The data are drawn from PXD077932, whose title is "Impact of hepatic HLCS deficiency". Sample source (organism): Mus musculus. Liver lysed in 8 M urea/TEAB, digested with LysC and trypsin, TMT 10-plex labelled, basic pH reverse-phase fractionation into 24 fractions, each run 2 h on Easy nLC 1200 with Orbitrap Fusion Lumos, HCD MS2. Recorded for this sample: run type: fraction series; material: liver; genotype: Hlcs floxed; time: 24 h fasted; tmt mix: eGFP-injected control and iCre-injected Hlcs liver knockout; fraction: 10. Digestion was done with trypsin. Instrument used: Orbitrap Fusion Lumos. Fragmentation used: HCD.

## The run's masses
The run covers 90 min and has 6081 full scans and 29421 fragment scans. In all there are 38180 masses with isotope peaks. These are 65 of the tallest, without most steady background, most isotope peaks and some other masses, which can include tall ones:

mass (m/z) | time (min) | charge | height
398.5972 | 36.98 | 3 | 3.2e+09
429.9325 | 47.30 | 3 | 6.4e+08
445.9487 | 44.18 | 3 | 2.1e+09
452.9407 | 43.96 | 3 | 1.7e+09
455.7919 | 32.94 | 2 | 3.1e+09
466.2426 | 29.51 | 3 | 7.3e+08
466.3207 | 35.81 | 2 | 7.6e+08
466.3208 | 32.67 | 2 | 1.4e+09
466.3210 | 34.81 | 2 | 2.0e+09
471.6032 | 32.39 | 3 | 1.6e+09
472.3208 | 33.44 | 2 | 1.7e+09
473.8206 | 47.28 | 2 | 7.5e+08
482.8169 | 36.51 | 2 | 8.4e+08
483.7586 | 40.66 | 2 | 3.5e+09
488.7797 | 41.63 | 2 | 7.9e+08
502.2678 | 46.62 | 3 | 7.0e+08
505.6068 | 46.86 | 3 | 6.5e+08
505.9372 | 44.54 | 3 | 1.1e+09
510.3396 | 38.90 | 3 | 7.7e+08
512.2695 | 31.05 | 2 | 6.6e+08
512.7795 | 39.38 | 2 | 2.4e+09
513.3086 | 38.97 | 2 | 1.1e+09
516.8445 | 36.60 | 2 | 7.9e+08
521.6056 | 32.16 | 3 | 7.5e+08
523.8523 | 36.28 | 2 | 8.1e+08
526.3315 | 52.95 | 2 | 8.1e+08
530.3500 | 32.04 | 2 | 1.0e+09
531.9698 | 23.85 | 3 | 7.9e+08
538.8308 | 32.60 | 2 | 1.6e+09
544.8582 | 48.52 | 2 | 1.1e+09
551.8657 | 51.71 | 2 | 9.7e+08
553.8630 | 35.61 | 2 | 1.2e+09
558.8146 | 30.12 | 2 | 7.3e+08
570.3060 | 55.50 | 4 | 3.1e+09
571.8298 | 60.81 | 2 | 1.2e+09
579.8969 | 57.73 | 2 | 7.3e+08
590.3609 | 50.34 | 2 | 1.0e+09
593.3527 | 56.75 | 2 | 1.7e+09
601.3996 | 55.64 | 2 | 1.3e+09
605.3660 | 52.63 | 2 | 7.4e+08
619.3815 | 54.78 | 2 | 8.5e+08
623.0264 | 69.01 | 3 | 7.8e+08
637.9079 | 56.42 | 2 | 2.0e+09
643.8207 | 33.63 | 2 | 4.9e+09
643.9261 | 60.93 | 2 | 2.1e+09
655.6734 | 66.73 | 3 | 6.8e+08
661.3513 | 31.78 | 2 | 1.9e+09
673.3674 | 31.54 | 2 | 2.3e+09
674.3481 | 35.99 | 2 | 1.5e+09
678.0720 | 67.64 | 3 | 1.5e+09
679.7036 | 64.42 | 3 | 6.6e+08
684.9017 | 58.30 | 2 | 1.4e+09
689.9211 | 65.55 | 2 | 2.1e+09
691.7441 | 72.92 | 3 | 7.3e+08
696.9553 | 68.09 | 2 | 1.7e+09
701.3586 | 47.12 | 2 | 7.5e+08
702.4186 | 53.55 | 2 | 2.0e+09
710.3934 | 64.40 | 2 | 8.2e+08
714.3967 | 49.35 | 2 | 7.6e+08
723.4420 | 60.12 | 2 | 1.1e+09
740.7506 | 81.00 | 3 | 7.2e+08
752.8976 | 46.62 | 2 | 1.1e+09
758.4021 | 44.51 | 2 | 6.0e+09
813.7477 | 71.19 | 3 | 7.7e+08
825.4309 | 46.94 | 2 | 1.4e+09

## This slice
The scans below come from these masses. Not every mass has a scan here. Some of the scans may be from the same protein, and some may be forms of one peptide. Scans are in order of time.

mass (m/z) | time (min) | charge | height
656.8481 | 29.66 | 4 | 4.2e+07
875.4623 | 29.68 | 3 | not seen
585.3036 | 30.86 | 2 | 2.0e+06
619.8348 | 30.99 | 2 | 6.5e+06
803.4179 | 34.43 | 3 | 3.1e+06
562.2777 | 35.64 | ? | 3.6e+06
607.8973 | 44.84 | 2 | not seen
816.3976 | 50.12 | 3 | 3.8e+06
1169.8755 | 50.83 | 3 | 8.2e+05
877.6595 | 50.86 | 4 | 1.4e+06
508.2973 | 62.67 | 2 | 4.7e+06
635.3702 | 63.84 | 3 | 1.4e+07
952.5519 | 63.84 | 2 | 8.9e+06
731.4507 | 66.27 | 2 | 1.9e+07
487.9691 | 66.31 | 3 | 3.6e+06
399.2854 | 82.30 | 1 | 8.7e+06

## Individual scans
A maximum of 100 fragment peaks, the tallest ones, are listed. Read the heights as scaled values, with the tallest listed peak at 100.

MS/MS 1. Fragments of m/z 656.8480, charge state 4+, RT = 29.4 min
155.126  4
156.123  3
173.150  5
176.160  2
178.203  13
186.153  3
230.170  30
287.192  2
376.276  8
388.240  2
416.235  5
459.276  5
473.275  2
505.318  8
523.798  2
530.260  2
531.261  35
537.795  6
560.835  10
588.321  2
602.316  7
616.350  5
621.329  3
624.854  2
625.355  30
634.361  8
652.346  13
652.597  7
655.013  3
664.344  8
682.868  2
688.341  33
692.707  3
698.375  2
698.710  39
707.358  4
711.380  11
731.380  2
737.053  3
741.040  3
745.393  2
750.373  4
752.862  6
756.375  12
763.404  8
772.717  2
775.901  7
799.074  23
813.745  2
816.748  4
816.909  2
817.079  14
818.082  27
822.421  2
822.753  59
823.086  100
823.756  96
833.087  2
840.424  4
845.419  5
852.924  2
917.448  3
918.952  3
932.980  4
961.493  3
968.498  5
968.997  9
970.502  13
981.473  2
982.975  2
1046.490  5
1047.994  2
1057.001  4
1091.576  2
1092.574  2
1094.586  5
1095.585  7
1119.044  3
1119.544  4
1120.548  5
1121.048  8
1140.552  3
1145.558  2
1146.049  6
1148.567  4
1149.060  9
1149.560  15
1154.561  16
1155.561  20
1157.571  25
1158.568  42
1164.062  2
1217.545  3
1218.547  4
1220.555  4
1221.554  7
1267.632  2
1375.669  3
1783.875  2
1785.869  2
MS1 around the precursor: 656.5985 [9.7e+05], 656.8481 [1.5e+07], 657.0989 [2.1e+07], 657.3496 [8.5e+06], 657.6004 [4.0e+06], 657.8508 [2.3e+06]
Fragment ions: y1 +K[TMT6plex] at 376.276, y2 +E at 505.318, y3 +E at 634.361, y4 +E at 763.404, y5(2+) +K[TMT6plex] at 560.835, y6(2+) +E at 625.355, y7(2+) +D at 682.868, y8(2+) +G at 711.380, y9(2+) +E at 775.901, y10(2+) +E at 840.424, y12(3+) +GK[TMT6plex] at 698.710, y13(3+) +D at 737.053, b1 +[TMT6plex]-G at 287.192, b2 +E at 416.235, b3 +D at 531.261, b5(2+) +GK[TMT6plex] at 473.275, b6(2+) +E at 537.795, b7(2+) +E at 602.316, b9 +GD at 1375.669, b9(2+) at 688.341, b10(2+) +E at 752.862, b11(3+) +K[TMT6plex] at 621.329, b12(3+) +E at 664.344, b13(3+) +E at 707.358, b14(3+) +E at 750.373, y3-H2O at 616.350, y4-H2O at 745.393, a2 at 388.240, p-H2O(4+) at 652.346, p-NH3(4+) at 652.597, internal DEK[TMT6plex]E at 731.380, cleaved tag at 230.170
Sequences that fit: {"[TMT6plex]-GEDGK[TMT6plex]EEGDEK[TMT6plex]EEEK[TMT6plex]": 0.99}
Protein: High mobility group nucleosome-binding domain-containing protein 5 (Hmgn5, Q9JL35)

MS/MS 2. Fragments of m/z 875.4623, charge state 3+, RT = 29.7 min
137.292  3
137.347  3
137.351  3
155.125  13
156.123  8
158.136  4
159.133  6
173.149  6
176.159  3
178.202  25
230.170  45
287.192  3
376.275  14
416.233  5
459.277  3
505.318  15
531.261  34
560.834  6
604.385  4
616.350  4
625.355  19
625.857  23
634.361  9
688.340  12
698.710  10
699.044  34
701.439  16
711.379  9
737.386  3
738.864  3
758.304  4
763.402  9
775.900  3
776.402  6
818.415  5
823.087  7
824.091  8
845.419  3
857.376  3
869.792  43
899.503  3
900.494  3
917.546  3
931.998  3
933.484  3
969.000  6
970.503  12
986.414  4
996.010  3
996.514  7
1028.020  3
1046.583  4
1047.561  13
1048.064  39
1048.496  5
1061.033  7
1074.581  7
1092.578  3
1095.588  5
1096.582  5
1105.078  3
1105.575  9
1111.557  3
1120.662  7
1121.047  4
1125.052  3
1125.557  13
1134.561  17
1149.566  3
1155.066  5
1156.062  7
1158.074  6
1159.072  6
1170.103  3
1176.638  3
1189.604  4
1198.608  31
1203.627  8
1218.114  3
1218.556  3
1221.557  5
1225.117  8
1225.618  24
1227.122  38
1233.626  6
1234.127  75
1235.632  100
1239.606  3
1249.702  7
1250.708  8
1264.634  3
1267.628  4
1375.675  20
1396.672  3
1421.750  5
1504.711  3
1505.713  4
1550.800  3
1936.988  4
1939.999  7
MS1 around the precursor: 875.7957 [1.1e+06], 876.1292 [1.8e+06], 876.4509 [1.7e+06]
Same neutral mass as scan 1, in a different charge state and at about the same time. Shared peaks include that scan's y2, y3, y4, y5(2+), y6(2+), y8(2+), y9(2+) and y12(3+).
Fragment ions: y1 +K[TMT6plex] at 376.275, y2 +E at 505.318, y3 +E at 634.361, y4 +E at 763.402, y5 +K[TMT6plex] at 1120.662, y5(2+) at 560.834, y6 +E at 1249.702, y6(2+) at 625.355, y8 +GD at 1421.750, y8(2+) at 711.379, y9 +E at 1550.800, y9(2+) at 775.900, y12(2+) +GK[TMT6plex]E at 1047.561, y12(3+) at 698.710, y13(2+) +D at 1105.078, b1 +[TMT6plex]-G at 287.192, b2 +E at 416.233, b3 +D at 531.261, b6 +GK[TMT6plex]E at 1074.581, b7 +E at 1203.627, b9 +GD at 1375.675, b9(2+) at 688.340, b10 +E at 1504.711, b12(2+) +K[TMT6plex]E at 996.010, b14(2+) +EE at 1125.052, y3-H2O at 616.350, a6 at 1046.583, p-NH3(3+) at 869.792, cleaved tag at 230.170, y6(2+) isotope at 625.857, b12(2+) isotope at 996.514, y6 isotope at 1250.708, b10 isotope at 1505.713
Sequences that fit: {"[TMT6plex]-GEDGK[TMT6plex]EEGDEK[TMT6plex]EEEK[TMT6plex]": 0.99}
Protein: High mobility group nucleosome-binding domain-containing protein 5 (Hmgn5, Q9JL35)

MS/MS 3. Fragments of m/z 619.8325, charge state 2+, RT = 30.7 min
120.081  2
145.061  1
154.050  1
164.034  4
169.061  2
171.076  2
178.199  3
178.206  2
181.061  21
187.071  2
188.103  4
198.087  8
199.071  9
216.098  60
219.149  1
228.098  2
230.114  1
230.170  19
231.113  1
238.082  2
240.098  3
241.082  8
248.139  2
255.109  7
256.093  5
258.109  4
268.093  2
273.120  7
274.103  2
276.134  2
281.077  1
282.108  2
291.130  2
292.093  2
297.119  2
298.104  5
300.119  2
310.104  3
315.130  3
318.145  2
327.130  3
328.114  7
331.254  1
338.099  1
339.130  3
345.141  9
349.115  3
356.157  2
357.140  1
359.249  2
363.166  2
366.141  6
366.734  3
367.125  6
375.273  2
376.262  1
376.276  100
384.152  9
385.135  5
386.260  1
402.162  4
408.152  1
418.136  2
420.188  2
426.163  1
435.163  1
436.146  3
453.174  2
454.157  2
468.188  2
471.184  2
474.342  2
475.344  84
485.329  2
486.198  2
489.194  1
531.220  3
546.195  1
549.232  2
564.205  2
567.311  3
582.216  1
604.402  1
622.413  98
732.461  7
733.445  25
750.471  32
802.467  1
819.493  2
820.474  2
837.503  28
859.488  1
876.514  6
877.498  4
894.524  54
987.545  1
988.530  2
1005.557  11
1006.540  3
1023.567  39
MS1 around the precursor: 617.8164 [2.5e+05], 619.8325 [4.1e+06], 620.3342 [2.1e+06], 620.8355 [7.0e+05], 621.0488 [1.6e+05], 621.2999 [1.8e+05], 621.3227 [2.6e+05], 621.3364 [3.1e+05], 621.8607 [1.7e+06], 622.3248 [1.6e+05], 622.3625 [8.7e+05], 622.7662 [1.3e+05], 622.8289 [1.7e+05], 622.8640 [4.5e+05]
Fragment ions: y1 +K[TMT6plex] at 376.276, y2 +V at 475.344, y3 +F at 622.413, y4 +Q at 750.471, y5 +S at 837.503, y6 +G at 894.524, y7 +E at 1023.567, b2 +SQ at 216.098, b3 +E at 345.141, b4 +G at 402.162, b5 +S at 489.194, y1-NH3 at 359.249, y3-H2O at 604.402, y4-H2O at 732.461, y4-NH3 at 733.445, y5-H2O at 819.493, y5-NH3 at 820.474, y6-H2O at 876.514, y6-NH3 at 877.498, y7-H2O at 1005.557, y7-NH3 at 1006.540, y8-H2O(2+) at 567.311, b2-H2O at 198.087, b2-NH3 at 199.071, b3-H2O at 327.130, b3-NH3 at 328.114, b4-H2O at 384.152, b4-NH3 at 385.135, b5-H2O at 471.184, a2 at 188.103, internal GS at 145.061, internal EG-H2O at 169.061, internal EG at 187.071, internal QE-CO at 230.114, internal QE-H2O at 240.098, internal QF-CO at 248.139, internal GSQ-H2O at 255.109, internal EGS-H2O at 256.093, internal QE at 258.109, internal GSQ at 273.120, internal EGS at 274.103, internal QF at 276.134, internal QEG-H2O at 297.119, internal QEG at 315.130, internal SQF at 363.166, internal GSQF at 420.188, imm(F) at 120.081, cleaved tag at 230.170
Sequences that fit: {"SQEGSQFVK[TMT6plex]": 0.99}
Protein: Eukaryotic peptide chain release factor subunit 1 (Etf1, Q8BWY3)

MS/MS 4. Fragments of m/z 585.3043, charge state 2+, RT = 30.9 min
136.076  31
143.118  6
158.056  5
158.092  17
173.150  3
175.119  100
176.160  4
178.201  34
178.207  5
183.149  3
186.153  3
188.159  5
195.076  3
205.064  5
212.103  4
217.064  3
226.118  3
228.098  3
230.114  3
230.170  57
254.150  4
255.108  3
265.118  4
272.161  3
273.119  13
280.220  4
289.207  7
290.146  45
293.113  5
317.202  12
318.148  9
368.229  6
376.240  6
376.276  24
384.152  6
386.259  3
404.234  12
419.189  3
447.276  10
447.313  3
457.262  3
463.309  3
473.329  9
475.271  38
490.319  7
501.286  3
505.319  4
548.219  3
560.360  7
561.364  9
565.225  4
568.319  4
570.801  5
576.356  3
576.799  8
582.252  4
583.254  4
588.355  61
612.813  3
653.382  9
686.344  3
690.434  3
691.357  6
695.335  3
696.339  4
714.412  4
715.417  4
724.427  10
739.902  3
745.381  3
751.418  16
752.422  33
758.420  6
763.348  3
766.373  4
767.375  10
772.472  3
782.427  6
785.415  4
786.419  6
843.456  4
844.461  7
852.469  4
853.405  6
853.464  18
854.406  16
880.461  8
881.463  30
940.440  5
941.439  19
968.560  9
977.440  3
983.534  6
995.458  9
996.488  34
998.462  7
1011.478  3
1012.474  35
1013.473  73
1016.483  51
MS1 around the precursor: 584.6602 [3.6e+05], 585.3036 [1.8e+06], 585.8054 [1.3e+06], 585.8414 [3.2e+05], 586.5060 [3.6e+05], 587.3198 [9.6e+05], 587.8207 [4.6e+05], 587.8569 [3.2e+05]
Fragment ions: y1 +R at 175.119, y2 +D at 290.146, y3 +E at 419.189, y4 +Y at 582.252, y5 +L at 695.335, y6 +A at 766.373, y7 +S at 853.405, b1 +[TMT6plex]-S at 317.202, b2 +S at 404.234, b3 +A at 475.271, b4 +L at 588.355, b5 +Y at 751.418, b6 +E at 880.461, y1-NH3 at 158.092, y2-NH3 at 273.119, y4-NH3 at 565.225, b3-H2O at 457.262, a1 at 289.207, a2 at 376.240, a3 at 447.276, a4 at 560.360, a6 at 852.469, internal SAL-H2O at 254.150, internal SAL at 272.161, imm(Y) at 136.076, cleaved tag at 230.170
Sequences that fit: {"[TMT6plex]-SSALYEDR": 0.99}
Protein: Argininosuccinate synthase (Ass1, P16460)

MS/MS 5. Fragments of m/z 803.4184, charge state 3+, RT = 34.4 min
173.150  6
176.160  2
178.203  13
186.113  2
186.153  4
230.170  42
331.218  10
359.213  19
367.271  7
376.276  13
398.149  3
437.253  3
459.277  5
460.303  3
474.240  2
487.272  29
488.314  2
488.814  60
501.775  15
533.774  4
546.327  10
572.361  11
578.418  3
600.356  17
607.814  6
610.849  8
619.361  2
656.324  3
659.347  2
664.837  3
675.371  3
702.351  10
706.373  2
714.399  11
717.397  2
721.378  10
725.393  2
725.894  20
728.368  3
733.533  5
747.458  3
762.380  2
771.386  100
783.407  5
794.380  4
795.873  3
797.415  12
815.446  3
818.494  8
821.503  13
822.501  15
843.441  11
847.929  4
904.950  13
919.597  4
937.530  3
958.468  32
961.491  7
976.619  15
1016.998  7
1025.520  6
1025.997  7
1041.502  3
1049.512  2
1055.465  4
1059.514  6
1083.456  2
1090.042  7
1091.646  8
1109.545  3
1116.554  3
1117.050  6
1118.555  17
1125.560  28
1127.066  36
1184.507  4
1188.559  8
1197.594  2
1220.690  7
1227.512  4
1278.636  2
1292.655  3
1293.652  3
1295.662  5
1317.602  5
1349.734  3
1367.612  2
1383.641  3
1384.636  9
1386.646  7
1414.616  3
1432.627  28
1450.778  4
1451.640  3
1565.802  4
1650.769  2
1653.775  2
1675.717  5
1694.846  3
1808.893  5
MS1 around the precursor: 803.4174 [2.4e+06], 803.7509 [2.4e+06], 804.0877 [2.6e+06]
Fragment ions: y1 +K[TMT6plex] at 376.276, y2 +K[TMT6plex] at 733.533, y2(2+) at 367.271, y4 +GE at 919.597, y4(2+) at 460.303, y5 +G at 976.619, y5(2+) at 488.814, y6 +D at 1091.646, y6(2+) at 546.327, y7 +E at 1220.690, y7(2+) at 610.849, y8 +E at 1349.734, y8(2+) at 675.371, y9 +T at 1450.778, y9(2+) at 725.894, y10 +D at 1565.802, y10(2+) at 783.407, y11 +E at 1694.846, y11(2+) at 847.929, y12 +N at 1808.893, y12(2+) at 904.950, y13(2+) +I at 961.491, y14(2+) +Q at 1025.520, b1 +[TMT6plex]-E at 359.213, b2 +Q at 487.272, b3 +I at 600.356, b4 +N at 714.399, b5 +E at 843.441, b6 +D at 958.468, b7 +T at 1059.514, b8 +E at 1188.559, b9 +E at 1317.602, b10 +D at 1432.627, b13 +GGE at 1675.717, b14(2+) +K[TMT6plex] at 1016.998, b7-H2O at 1041.502, b10-H2O at 1414.616, a1 at 331.218, a2 at 459.277, a3 at 572.361, a5 at 815.446, p-H2O(3+) at 797.415, cleaved tag at 230.170
Sequences that fit: {"[TMT6plex]-EQINEDTEEDGGEK[TMT6plex]K[TMT6plex]": 0.99}
Protein: High mobility group nucleosome-binding domain-containing protein 5 (Hmgn5, Q9JL35)

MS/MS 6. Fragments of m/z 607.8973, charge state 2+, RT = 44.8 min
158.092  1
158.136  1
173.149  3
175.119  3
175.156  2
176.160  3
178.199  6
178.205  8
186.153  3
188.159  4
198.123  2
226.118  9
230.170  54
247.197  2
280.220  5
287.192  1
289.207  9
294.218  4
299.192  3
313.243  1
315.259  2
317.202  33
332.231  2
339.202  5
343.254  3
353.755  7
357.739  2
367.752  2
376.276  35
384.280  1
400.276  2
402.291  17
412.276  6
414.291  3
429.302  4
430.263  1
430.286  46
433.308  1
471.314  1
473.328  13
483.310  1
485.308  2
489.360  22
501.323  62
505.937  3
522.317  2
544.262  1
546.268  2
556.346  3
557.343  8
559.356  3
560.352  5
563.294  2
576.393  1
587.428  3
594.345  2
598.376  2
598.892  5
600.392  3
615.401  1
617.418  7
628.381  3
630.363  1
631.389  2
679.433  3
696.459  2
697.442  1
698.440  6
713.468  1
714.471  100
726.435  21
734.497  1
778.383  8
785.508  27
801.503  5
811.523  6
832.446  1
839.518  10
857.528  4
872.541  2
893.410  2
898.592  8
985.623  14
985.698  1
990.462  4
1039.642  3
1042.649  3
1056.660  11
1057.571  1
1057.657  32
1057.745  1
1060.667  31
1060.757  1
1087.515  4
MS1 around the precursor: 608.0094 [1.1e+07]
Fragment ions: y1 +K[TMT6plex] at 376.276, y2 +I at 489.360, y3 +Q at 617.418, y4 +P at 714.471, y4(2+) at 357.739, y5 +A at 785.508, y6 +L at 898.592, b1 +[TMT6plex]-S at 317.202, b2 +L at 430.286, b3 +A at 501.323, b4 +P at 598.376, b5 +Q at 726.435, b6 +I at 839.518, y3-NH3 at 600.392, y4-H2O at 696.459, y4-NH3 at 697.442, b2-H2O at 412.276, b3-H2O at 483.310, a1 at 289.207, a2 at 402.291, a3 at 473.328, a5 at 698.440, a6 at 811.523, p-H2O(2+) at 598.892, internal PQ-CO at 198.123, internal PQ at 226.118, internal PQI at 339.202, cleaved tag at 230.170
Sequences that fit: {"[TMT6plex]-SLAPQIK[TMT6plex]": 0.99}
Protein: Argininosuccinate synthase (Ass1, P16460)

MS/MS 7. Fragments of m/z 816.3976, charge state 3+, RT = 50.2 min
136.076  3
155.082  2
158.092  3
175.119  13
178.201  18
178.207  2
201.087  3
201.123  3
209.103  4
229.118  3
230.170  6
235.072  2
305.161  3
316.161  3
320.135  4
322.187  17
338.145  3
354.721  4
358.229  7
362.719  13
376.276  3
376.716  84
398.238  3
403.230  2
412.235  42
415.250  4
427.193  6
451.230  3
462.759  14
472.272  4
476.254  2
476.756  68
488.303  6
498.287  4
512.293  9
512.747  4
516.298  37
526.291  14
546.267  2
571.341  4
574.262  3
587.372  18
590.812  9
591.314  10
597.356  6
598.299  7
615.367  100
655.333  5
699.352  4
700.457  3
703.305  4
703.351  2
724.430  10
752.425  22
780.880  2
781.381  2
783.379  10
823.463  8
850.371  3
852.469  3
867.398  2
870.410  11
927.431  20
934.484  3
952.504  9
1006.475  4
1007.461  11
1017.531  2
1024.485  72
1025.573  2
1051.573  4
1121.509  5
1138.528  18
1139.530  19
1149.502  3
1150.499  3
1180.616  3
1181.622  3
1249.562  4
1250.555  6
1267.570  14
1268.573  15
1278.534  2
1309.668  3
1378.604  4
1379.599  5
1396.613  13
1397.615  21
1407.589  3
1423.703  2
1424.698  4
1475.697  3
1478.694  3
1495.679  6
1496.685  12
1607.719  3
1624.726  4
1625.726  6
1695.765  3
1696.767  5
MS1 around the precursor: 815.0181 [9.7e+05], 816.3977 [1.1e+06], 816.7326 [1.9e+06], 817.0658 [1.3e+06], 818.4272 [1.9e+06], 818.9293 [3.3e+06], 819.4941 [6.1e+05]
Fragment ions: y1 +R at 175.119, y2 +F at 322.187, y3 +E at 451.230, y4 +F at 598.299, y6 +GQ at 783.379, y7 +S at 870.410, y8 +G at 927.431, y9 +P at 1024.485, y9(2+) at 512.747, y10 +N at 1138.528, y11 +E at 1267.570, y12 +E at 1396.613, y13 +V at 1495.679, y14 +E at 1624.726, y15 +A at 1695.765, b1 +[TMT6plex]-Q at 358.229, b2 +G at 415.250, b3 +T at 516.298, b4 +V at 615.367, b5 +H at 752.425, b5(2+) at 376.716, b6 +A at 823.463, b6(2+) at 412.235, b7 +E at 952.504, b7(2+) at 476.756, b8 +V at 1051.573, b8(2+) at 526.291, b9 +E at 1180.616, b9(2+) at 590.812, b10 +E at 1309.668, b10(2+) at 655.333, b11 +N at 1423.703, y1-NH3 at 158.092, y2-NH3 at 305.161, y7-NH3(2+) at 427.193, y9-H2O at 1006.475, y9-NH3 at 1007.461, y10-NH3 at 1121.509, y11-H2O at 1249.562, y11-NH3 at 1250.555, y12-H2O at 1378.604, b3-H2O at 498.287, b4-H2O at 597.356, b6-H2O(2+) at 403.230, b11-H2O(2+) at 703.351, b13-NH3(2+) at 780.880, a3 at 488.303, a4 at 587.372, a5 at 724.430, internal PG at 155.082, internal AE at 201.087, internal TV at 201.123, internal HA at 209.103, internal EV at 229.118, internal HAE-H2O at 320.135, internal HAE at 338.145, internal PGSGQF at 574.262, cleaved tag at 230.170, b9(2+) isotope at 591.314, b13-NH3(2+) isotope at 781.381, y10 isotope at 1139.530, b9 isotope at 1181.622, y11 isotope at 1268.573, y12-H2O isotope at 1379.599, y12 isotope at 1397.615, b11 isotope at 1424.698, y14 isotope at 1625.726, y15 isotope at 1696.767
Sequences that fit: {"[TMT6plex]-QGTVHAEVEENPGSGQFEFR": 0.99}
Protein: Mitochondrial import inner membrane translocase subunit Tim21 (Timm21, Q8CCM6)

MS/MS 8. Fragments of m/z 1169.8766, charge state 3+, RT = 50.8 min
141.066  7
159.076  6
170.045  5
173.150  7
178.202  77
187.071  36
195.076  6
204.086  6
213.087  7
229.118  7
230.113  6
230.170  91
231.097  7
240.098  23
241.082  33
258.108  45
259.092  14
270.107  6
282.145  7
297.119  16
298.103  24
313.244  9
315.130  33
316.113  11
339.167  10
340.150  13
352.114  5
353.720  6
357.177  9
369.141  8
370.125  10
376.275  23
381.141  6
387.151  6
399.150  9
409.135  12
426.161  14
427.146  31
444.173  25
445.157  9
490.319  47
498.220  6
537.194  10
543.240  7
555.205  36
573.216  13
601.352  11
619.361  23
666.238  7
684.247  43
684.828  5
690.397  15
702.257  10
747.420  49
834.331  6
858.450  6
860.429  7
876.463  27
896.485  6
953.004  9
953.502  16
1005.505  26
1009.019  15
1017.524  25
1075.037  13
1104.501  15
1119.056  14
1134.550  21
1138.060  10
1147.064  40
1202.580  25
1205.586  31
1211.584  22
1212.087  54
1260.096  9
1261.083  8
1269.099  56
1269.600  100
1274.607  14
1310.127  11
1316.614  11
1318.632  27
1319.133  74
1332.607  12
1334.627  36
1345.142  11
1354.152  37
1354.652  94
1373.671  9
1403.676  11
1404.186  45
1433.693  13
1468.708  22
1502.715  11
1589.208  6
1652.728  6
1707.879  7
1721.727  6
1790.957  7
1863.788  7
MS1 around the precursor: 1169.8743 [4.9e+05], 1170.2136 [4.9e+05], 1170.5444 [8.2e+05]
Fragment ions: y1 +K[TMT6plex] at 376.275, y2 +N at 490.319, y3 +E at 619.361, y4 +A at 690.397, y5 +G at 747.420, y6 +E at 876.463, y7 +E at 1005.505, y8 +E at 1134.550, y9 +A at 1205.586, y10 +E at 1334.627, y11 +V at 1433.693, y12 +K[TMT6plex] at 1790.957, y13(2+) +N at 953.004, y14(2+) +E at 1017.524, y15(2+) +D at 1075.037, y17(2+) +GS at 1147.064, y18(2+) +E at 1211.584, y19(2+) +D at 1269.099, y20(2+) +V at 1318.632, y21(2+) +A at 1354.152, y22(2+) +V at 1403.676, b2 +EE at 259.092, b3 +G at 316.113, b4 +E at 445.157, b5 +Q at 573.216, b6 +E at 702.257, y3-H2O at 601.352, y6-H2O at 858.450, y10-H2O at 1316.614, y14-NH3(2+) at 1009.019, y17-H2O(2+) at 1138.060, y18-H2O(2+) at 1202.580, y19-H2O(2+) at 1260.096, y20-NH3(2+) at 1310.127, y21-H2O(2+) at 1345.142, b2-H2O at 241.082, b3-H2O at 298.103, b4-H2O at 427.146, b5-H2O at 555.205, b6-H2O at 684.247, a2 at 231.097, internal EG-CO at 159.076, internal EG at 187.071, internal EV at 229.118, internal EQ-CO at 230.113, internal EQ-H2O at 240.098, internal EQ at 258.108, internal GEQ-H2O at 297.119, internal GEQ at 315.130, internal QEV-H2O at 339.167, internal QEV at 357.177, internal EQE-H2O at 369.141, internal EQE at 387.151, internal EGEQ at 444.173, cleaved tag at 230.170, y13(2+) isotope at 953.502, y18(2+) isotope at 1212.087, y19(2+) isotope at 1269.600, y20(2+) isotope at 1319.133, y21(2+) isotope at 1354.652
Sequences that fit: {"EEGEQEVAVDEGSDENK[TMT6plex]VEAEEEGAENK[TMT6plex]": 0.99}
Protein: High mobility group nucleosome-binding domain-containing protein 5 (Hmgn5, Q9JL35)

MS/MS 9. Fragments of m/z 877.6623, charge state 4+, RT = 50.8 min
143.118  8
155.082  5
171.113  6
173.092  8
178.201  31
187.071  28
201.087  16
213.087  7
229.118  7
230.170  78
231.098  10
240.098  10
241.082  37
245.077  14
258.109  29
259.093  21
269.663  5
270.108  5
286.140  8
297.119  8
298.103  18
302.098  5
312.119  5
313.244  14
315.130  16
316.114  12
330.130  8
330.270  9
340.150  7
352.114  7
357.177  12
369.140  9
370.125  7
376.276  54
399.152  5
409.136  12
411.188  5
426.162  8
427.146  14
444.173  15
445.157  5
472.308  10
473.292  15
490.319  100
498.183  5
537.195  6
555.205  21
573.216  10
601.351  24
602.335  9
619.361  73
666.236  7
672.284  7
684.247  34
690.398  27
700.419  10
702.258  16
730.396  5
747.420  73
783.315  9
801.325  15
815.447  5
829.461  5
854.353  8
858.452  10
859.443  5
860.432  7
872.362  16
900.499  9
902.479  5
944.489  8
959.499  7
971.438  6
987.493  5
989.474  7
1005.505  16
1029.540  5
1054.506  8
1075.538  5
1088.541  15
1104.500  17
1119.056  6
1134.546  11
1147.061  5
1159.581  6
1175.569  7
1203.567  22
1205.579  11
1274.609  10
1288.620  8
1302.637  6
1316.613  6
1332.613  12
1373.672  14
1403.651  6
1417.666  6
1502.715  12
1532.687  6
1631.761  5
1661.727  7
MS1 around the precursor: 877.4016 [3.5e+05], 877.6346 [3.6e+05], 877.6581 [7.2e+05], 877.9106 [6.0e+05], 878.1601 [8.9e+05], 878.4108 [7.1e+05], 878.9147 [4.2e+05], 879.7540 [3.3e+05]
Same neutral mass as scan 8, at another charge and at about the same time. Shared peaks include that scan's y2, y3, y4, y5, y7, y8, y9 and y17(2+).
Fragment ions: y1 +K[TMT6plex] at 376.276, y2 +N at 490.319, y3 +E at 619.361, y4 +A at 690.398, y5 +G at 747.420, y7 +EE at 1005.505, y8 +E at 1134.546, y9 +A at 1205.579, y17(2+) at 1147.061, b2 +EE at 259.093, b3 +G at 316.114, b4 +E at 445.157, b5 +Q at 573.216, b6 +E at 702.258, b7 +V at 801.325, b8 +A at 872.362, b9 +V at 971.438, y2-H2O at 472.308, y2-NH3 at 473.292, y3-H2O at 601.351, y3-NH3 at 602.335, y5-NH3 at 730.396, y6-H2O at 858.452, y6-NH3 at 859.443, y7-H2O at 987.493, y10-H2O at 1316.613, y13-NH3(2+) at 944.489, b2-H2O at 241.082, b3-H2O at 298.103, b4-H2O at 427.146, b5-H2O at 555.205, b6-H2O at 684.247, b7-H2O at 783.315, b8-H2O at 854.353, a2 at 231.098, internal VA-CO at 143.118, internal VA at 171.113, internal EA-CO at 173.092, internal EG at 187.071, internal EA at 201.087, internal EV at 229.118, internal EQ-H2O at 240.098, internal DE at 245.077, internal EQ at 258.109, internal AVD at 286.140, internal GEQ-H2O at 297.119, internal DEG at 302.098, internal EAE-H2O at 312.119, internal GEQ at 315.130, internal EAE at 330.130, internal QEV at 357.177, internal EGEQ at 444.173, internal ENK[TMT6plex]V at 700.419, cleaved tag at 230.170
Sequences that fit: {"EEGEQEVAVDEGSDENK[TMT6plex]VEAEEEGAENK[TMT6plex]": 0.99}
Protein: High mobility group nucleosome-binding domain-containing protein 5 (Hmgn5, Q9JL35)

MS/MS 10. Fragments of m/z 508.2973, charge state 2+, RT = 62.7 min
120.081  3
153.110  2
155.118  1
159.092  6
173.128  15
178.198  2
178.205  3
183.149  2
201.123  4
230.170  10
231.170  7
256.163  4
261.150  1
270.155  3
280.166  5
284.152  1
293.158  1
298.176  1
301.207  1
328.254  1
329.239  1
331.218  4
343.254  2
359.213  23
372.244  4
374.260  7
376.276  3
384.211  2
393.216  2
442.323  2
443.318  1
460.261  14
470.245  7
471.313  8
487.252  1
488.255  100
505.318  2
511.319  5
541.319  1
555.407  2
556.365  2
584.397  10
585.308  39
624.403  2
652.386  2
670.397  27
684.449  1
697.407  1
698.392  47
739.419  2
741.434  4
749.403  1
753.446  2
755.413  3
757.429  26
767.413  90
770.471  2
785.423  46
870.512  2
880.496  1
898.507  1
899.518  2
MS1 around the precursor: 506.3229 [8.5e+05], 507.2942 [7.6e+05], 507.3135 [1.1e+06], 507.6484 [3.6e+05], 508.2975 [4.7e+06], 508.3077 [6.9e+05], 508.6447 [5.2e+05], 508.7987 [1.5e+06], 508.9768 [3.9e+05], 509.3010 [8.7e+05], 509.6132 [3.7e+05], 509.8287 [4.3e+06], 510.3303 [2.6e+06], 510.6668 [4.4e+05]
Fragment ions: y2 +IV at 231.170, b1 +[TMT6plex]-E at 359.213, b2 +E at 488.255, b3 +P at 585.308, b4 +L at 698.392, b5 +S at 785.423, b6 +I at 898.507, b2-H2O at 470.245, b5-H2O at 767.413, b6-H2O at 880.496, a1 at 331.218, a2 at 460.261, a4 at 670.397, a5 at 757.429, a6 at 870.512, internal LS-CO at 173.128, internal LS at 201.123, internal PLS-H2O at 280.166, internal PLS at 298.176, cleaved tag at 230.170
Sequences that fit: {"[TMT6plex]-EEPLSIV": 0.95}
Protein: High mobility group nucleosome-binding domain-containing protein 5 (Hmgn5, Q9JL35)

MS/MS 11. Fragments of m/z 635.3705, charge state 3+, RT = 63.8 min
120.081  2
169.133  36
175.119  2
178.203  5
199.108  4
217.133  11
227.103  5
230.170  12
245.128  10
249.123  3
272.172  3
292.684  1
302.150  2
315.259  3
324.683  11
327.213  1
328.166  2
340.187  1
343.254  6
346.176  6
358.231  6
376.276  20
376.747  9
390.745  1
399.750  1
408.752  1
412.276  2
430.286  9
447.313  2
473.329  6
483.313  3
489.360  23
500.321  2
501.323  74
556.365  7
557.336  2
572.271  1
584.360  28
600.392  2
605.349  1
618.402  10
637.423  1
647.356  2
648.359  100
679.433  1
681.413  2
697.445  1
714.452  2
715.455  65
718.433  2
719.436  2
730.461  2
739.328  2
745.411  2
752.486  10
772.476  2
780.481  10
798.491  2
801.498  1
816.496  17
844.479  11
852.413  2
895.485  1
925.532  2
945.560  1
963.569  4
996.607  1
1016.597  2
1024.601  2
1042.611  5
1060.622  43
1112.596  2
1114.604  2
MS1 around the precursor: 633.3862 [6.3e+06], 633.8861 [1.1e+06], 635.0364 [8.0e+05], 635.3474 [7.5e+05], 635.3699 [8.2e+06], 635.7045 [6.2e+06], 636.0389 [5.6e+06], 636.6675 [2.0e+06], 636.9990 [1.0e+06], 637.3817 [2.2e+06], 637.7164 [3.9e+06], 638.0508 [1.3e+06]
Fragment ions: y1 +K[TMT6plex] at 376.276, y2 +L at 489.360, y3 +E at 618.402, y4 +P at 715.455, y4(2+) at 358.231, y5 +T at 816.496, y5(2+) at 408.752, y6 +F at 963.569, y7 +P at 1060.622, b1 +[TMT6plex]-L at 343.254, b2 +S at 430.286, b3 +A at 501.323, b4 +M[Oxidation] at 648.359, b5 +P at 745.411, b6 +V at 844.479, y3-H2O at 600.392, y4-H2O at 697.445, y5-H2O at 798.491, y5-H2O(2+) at 399.750, y6-H2O at 945.560, y7-H2O at 1042.611, b2-H2O at 412.276, b3-H2O at 483.313, b4-CH4SO at 584.360, b5-CH4SO at 681.413, b6-CH4SO at 780.481, b8-CH4SO at 1024.601, a1 at 315.259, a3 at 473.329, internal TP at 199.108, internal PF-CO at 217.133, internal PE at 227.103, internal PF at 245.128, internal FT at 249.123, internal PFT-H2O at 328.166, internal PEL at 340.187, internal PFT at 346.176, internal PFTPE at 572.271, imm(F) at 120.081, cleaved tag at 230.170
Sequences that fit: {"[TMT6plex]-LSAM[Oxidation]PVPFTPELK[TMT6plex]": 0.99}
Protein: High mobility group nucleosome-binding domain-containing protein 5 (Hmgn5, Q9JL35)

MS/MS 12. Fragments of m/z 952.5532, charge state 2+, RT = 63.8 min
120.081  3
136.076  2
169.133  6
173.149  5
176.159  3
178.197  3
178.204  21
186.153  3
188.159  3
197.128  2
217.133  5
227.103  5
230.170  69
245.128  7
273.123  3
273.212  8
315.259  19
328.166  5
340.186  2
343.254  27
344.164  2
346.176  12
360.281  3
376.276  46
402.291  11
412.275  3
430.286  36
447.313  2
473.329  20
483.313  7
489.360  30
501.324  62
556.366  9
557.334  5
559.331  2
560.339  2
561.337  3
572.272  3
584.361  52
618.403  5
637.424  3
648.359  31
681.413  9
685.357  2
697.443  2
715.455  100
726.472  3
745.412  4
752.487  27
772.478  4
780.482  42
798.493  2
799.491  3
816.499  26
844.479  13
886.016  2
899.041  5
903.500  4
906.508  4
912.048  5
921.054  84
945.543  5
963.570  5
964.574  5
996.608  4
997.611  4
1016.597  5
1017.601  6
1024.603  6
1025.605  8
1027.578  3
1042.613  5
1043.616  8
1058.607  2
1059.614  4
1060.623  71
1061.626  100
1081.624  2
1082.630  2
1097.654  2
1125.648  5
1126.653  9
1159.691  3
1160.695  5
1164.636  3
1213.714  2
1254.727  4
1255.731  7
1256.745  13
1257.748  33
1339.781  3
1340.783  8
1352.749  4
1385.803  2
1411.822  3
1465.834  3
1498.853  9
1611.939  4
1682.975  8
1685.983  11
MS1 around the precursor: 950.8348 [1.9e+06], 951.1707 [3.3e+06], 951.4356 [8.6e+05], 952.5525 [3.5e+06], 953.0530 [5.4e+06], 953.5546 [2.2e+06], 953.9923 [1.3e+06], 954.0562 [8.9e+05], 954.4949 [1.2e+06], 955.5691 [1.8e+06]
The same neutral mass as scan 11, in a different charge state and at about the same time. The peaks in common include that scan's b6, y1, y2, y3, y4, y5, y6 and y7.
Fragment ions: y1 +K[TMT6plex] at 376.276, y2 +L at 489.360, y3 +E at 618.403, y4 +P at 715.455, y5 +T at 816.499, y6 +F at 963.570, y7 +P at 1060.623, y8 +V at 1159.691, y9 +P at 1256.745, b1 +[TMT6plex]-L at 343.254, b2 +S at 430.286, b3 +A at 501.324, b4 +M[Oxidation] at 648.359, b5 +P at 745.412, b6 +V at 844.479, y4-H2O at 697.443, y5-H2O at 798.493, y7-H2O at 1042.613, y10-CH4SO at 1339.781, b2-H2O at 412.275, b3-H2O at 483.313, b4-CH4SO at 584.361, b5-CH4SO at 681.413, b6-CH4SO at 780.482, b8-CH4SO at 1024.603, b9-CH4SO at 1125.648, a1 at 315.259, a2 at 402.291, a3 at 473.329, internal PV-CO at 169.133, internal PV at 197.128, internal PF-CO at 217.133, internal PE at 227.103, internal PF at 245.128, internal PFT-H2O at 328.166, internal PEL at 340.186, internal M[Oxidation]PV at 344.164, internal PFT at 346.176, internal PFTPE at 572.272, internal PFTPEL at 685.357, imm(F) at 120.081, cleaved tag at 230.170, y6 isotope at 964.574, b8-CH4SO isotope at 1025.605
Sequences that fit: {"[TMT6plex]-LSAM[Oxidation]PVPFTPELK[TMT6plex]": 0.99}
Protein: High mobility group nucleosome-binding domain-containing protein 5 (Hmgn5, Q9JL35)

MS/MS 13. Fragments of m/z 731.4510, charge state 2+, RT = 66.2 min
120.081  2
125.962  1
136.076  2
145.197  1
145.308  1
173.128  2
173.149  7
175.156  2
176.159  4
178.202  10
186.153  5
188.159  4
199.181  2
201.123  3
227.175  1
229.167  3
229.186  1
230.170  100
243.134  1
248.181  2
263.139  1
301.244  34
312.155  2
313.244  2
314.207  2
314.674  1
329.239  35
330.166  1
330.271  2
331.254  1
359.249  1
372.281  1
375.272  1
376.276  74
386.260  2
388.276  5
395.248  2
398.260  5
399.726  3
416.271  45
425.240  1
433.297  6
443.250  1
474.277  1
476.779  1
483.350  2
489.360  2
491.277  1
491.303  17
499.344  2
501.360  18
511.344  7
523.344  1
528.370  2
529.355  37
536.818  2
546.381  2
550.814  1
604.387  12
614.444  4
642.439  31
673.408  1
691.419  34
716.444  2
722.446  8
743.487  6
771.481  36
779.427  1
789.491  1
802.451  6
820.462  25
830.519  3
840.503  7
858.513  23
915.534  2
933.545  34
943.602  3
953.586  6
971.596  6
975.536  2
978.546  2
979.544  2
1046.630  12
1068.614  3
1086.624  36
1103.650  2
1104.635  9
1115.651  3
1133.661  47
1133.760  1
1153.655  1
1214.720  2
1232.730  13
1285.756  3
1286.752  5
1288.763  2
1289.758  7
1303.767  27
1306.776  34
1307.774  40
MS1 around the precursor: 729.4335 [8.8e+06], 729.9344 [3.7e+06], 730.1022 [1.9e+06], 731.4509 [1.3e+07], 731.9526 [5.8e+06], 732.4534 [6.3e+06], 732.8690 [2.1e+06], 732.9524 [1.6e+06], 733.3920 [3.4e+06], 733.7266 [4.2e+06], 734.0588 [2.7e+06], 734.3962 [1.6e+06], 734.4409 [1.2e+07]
Fragment ions: y1 +K[TMT6plex] at 376.276, y2 +D at 491.303, y3 +L at 604.387, y4 +S at 691.419, y5 +E at 820.462, y6 +L at 933.545, y7 +I at 1046.630, y8 +S at 1133.661, b1 +[TMT6plex]-V at 329.239, b2 +S at 416.271, b3 +I at 529.355, b4 +L at 642.439, b5 +E at 771.481, b6 +S at 858.513, b7 +L at 971.596, b8 +D at 1086.624, y1-NH3 at 359.249, y2-NH3 at 474.277, y4-H2O at 673.408, y5-H2O at 802.451, y6-H2O at 915.534, y8-H2O at 1115.651, b2-H2O at 398.260, b3-H2O at 511.344, b6-H2O at 840.503, b7-H2O at 953.586, b8-H2O at 1068.614, a1 at 301.244, a2 at 388.276, a3 at 501.360, a4 at 614.444, a5 at 743.487, a6 at 830.519, a7 at 943.602, p-H2O(2+) at 722.446, internal SI-CO at 173.128, internal IL-CO at 199.181, internal SI at 201.123, internal IL at 227.175, internal LE at 243.134, internal LES-H2O at 312.155, internal SIL at 314.207, internal LES at 330.166, internal SILE at 443.250, cleaved tag at 230.170
Sequences that fit: {"[TMT6plex]-VSILESLDK[TMT6plex]": 0.99}
Protein: cAMP-dependent protein kinase type I-alpha regulatory subunit (Prkar1a, Q9DBC7)

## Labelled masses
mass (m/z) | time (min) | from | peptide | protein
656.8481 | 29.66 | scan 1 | [TMT6plex]-GEDGK[TMT6plex]EEGDEK[TMT6plex]EEEK[TMT6plex] | Hmgn5
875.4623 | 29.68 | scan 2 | [TMT6plex]-GEDGK[TMT6plex]EEGDEK[TMT6plex]EEEK[TMT6plex] | Hmgn5
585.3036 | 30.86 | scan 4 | [TMT6plex]-SSALYEDR | Ass1
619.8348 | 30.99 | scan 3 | SQEGSQFVK[TMT6plex] | Etf1
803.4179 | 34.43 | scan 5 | [TMT6plex]-EQINEDTEEDGGEK[TMT6plex]K[TMT6plex] | Hmgn5
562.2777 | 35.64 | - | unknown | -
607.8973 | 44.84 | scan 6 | [TMT6plex]-SLAPQIK[TMT6plex] | Ass1
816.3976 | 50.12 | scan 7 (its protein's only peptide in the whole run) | [TMT6plex]-QGTVHAEVEENPGSGQFEFR | Timm21 (rests on one peptide)
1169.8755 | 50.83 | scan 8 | EEGEQEVAVDEGSDENK[TMT6plex]VEAEEEGAENK[TMT6plex] | Hmgn5
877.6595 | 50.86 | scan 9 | EEGEQEVAVDEGSDENK[TMT6plex]VEAEEEGAENK[TMT6plex] | Hmgn5
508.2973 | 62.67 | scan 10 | [TMT6plex]-EEPLSIV | Hmgn5
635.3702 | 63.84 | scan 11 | [TMT6plex]-LSAM[Oxidation]PVPFTPELK[TMT6plex] | Hmgn5
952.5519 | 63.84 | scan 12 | [TMT6plex]-LSAM[Oxidation]PVPFTPELK[TMT6plex] | Hmgn5
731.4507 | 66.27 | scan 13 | [TMT6plex]-VSILESLDK[TMT6plex] | Prkar1a
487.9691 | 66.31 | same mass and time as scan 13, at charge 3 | [TMT6plex]-VSILESLDK[TMT6plex] | Prkar1a
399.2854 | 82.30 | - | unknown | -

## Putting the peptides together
- Scans 1, 2, 5, 8, 9, 10, 11 and 12: 5 peptides of High mobility group nucleosome-binding domain-containing protein 5 (Hmgn5, Q9JL35). These scans cover residues 21-33, 99-113, 185-199, 364-391 and 400-406 of its 406 residues.
- Scans 4 and 6: 2 peptides of Argininosuccinate synthase (Ass1, P16460). These scans cover residues 79-86 and 134-140 of its 412 residues.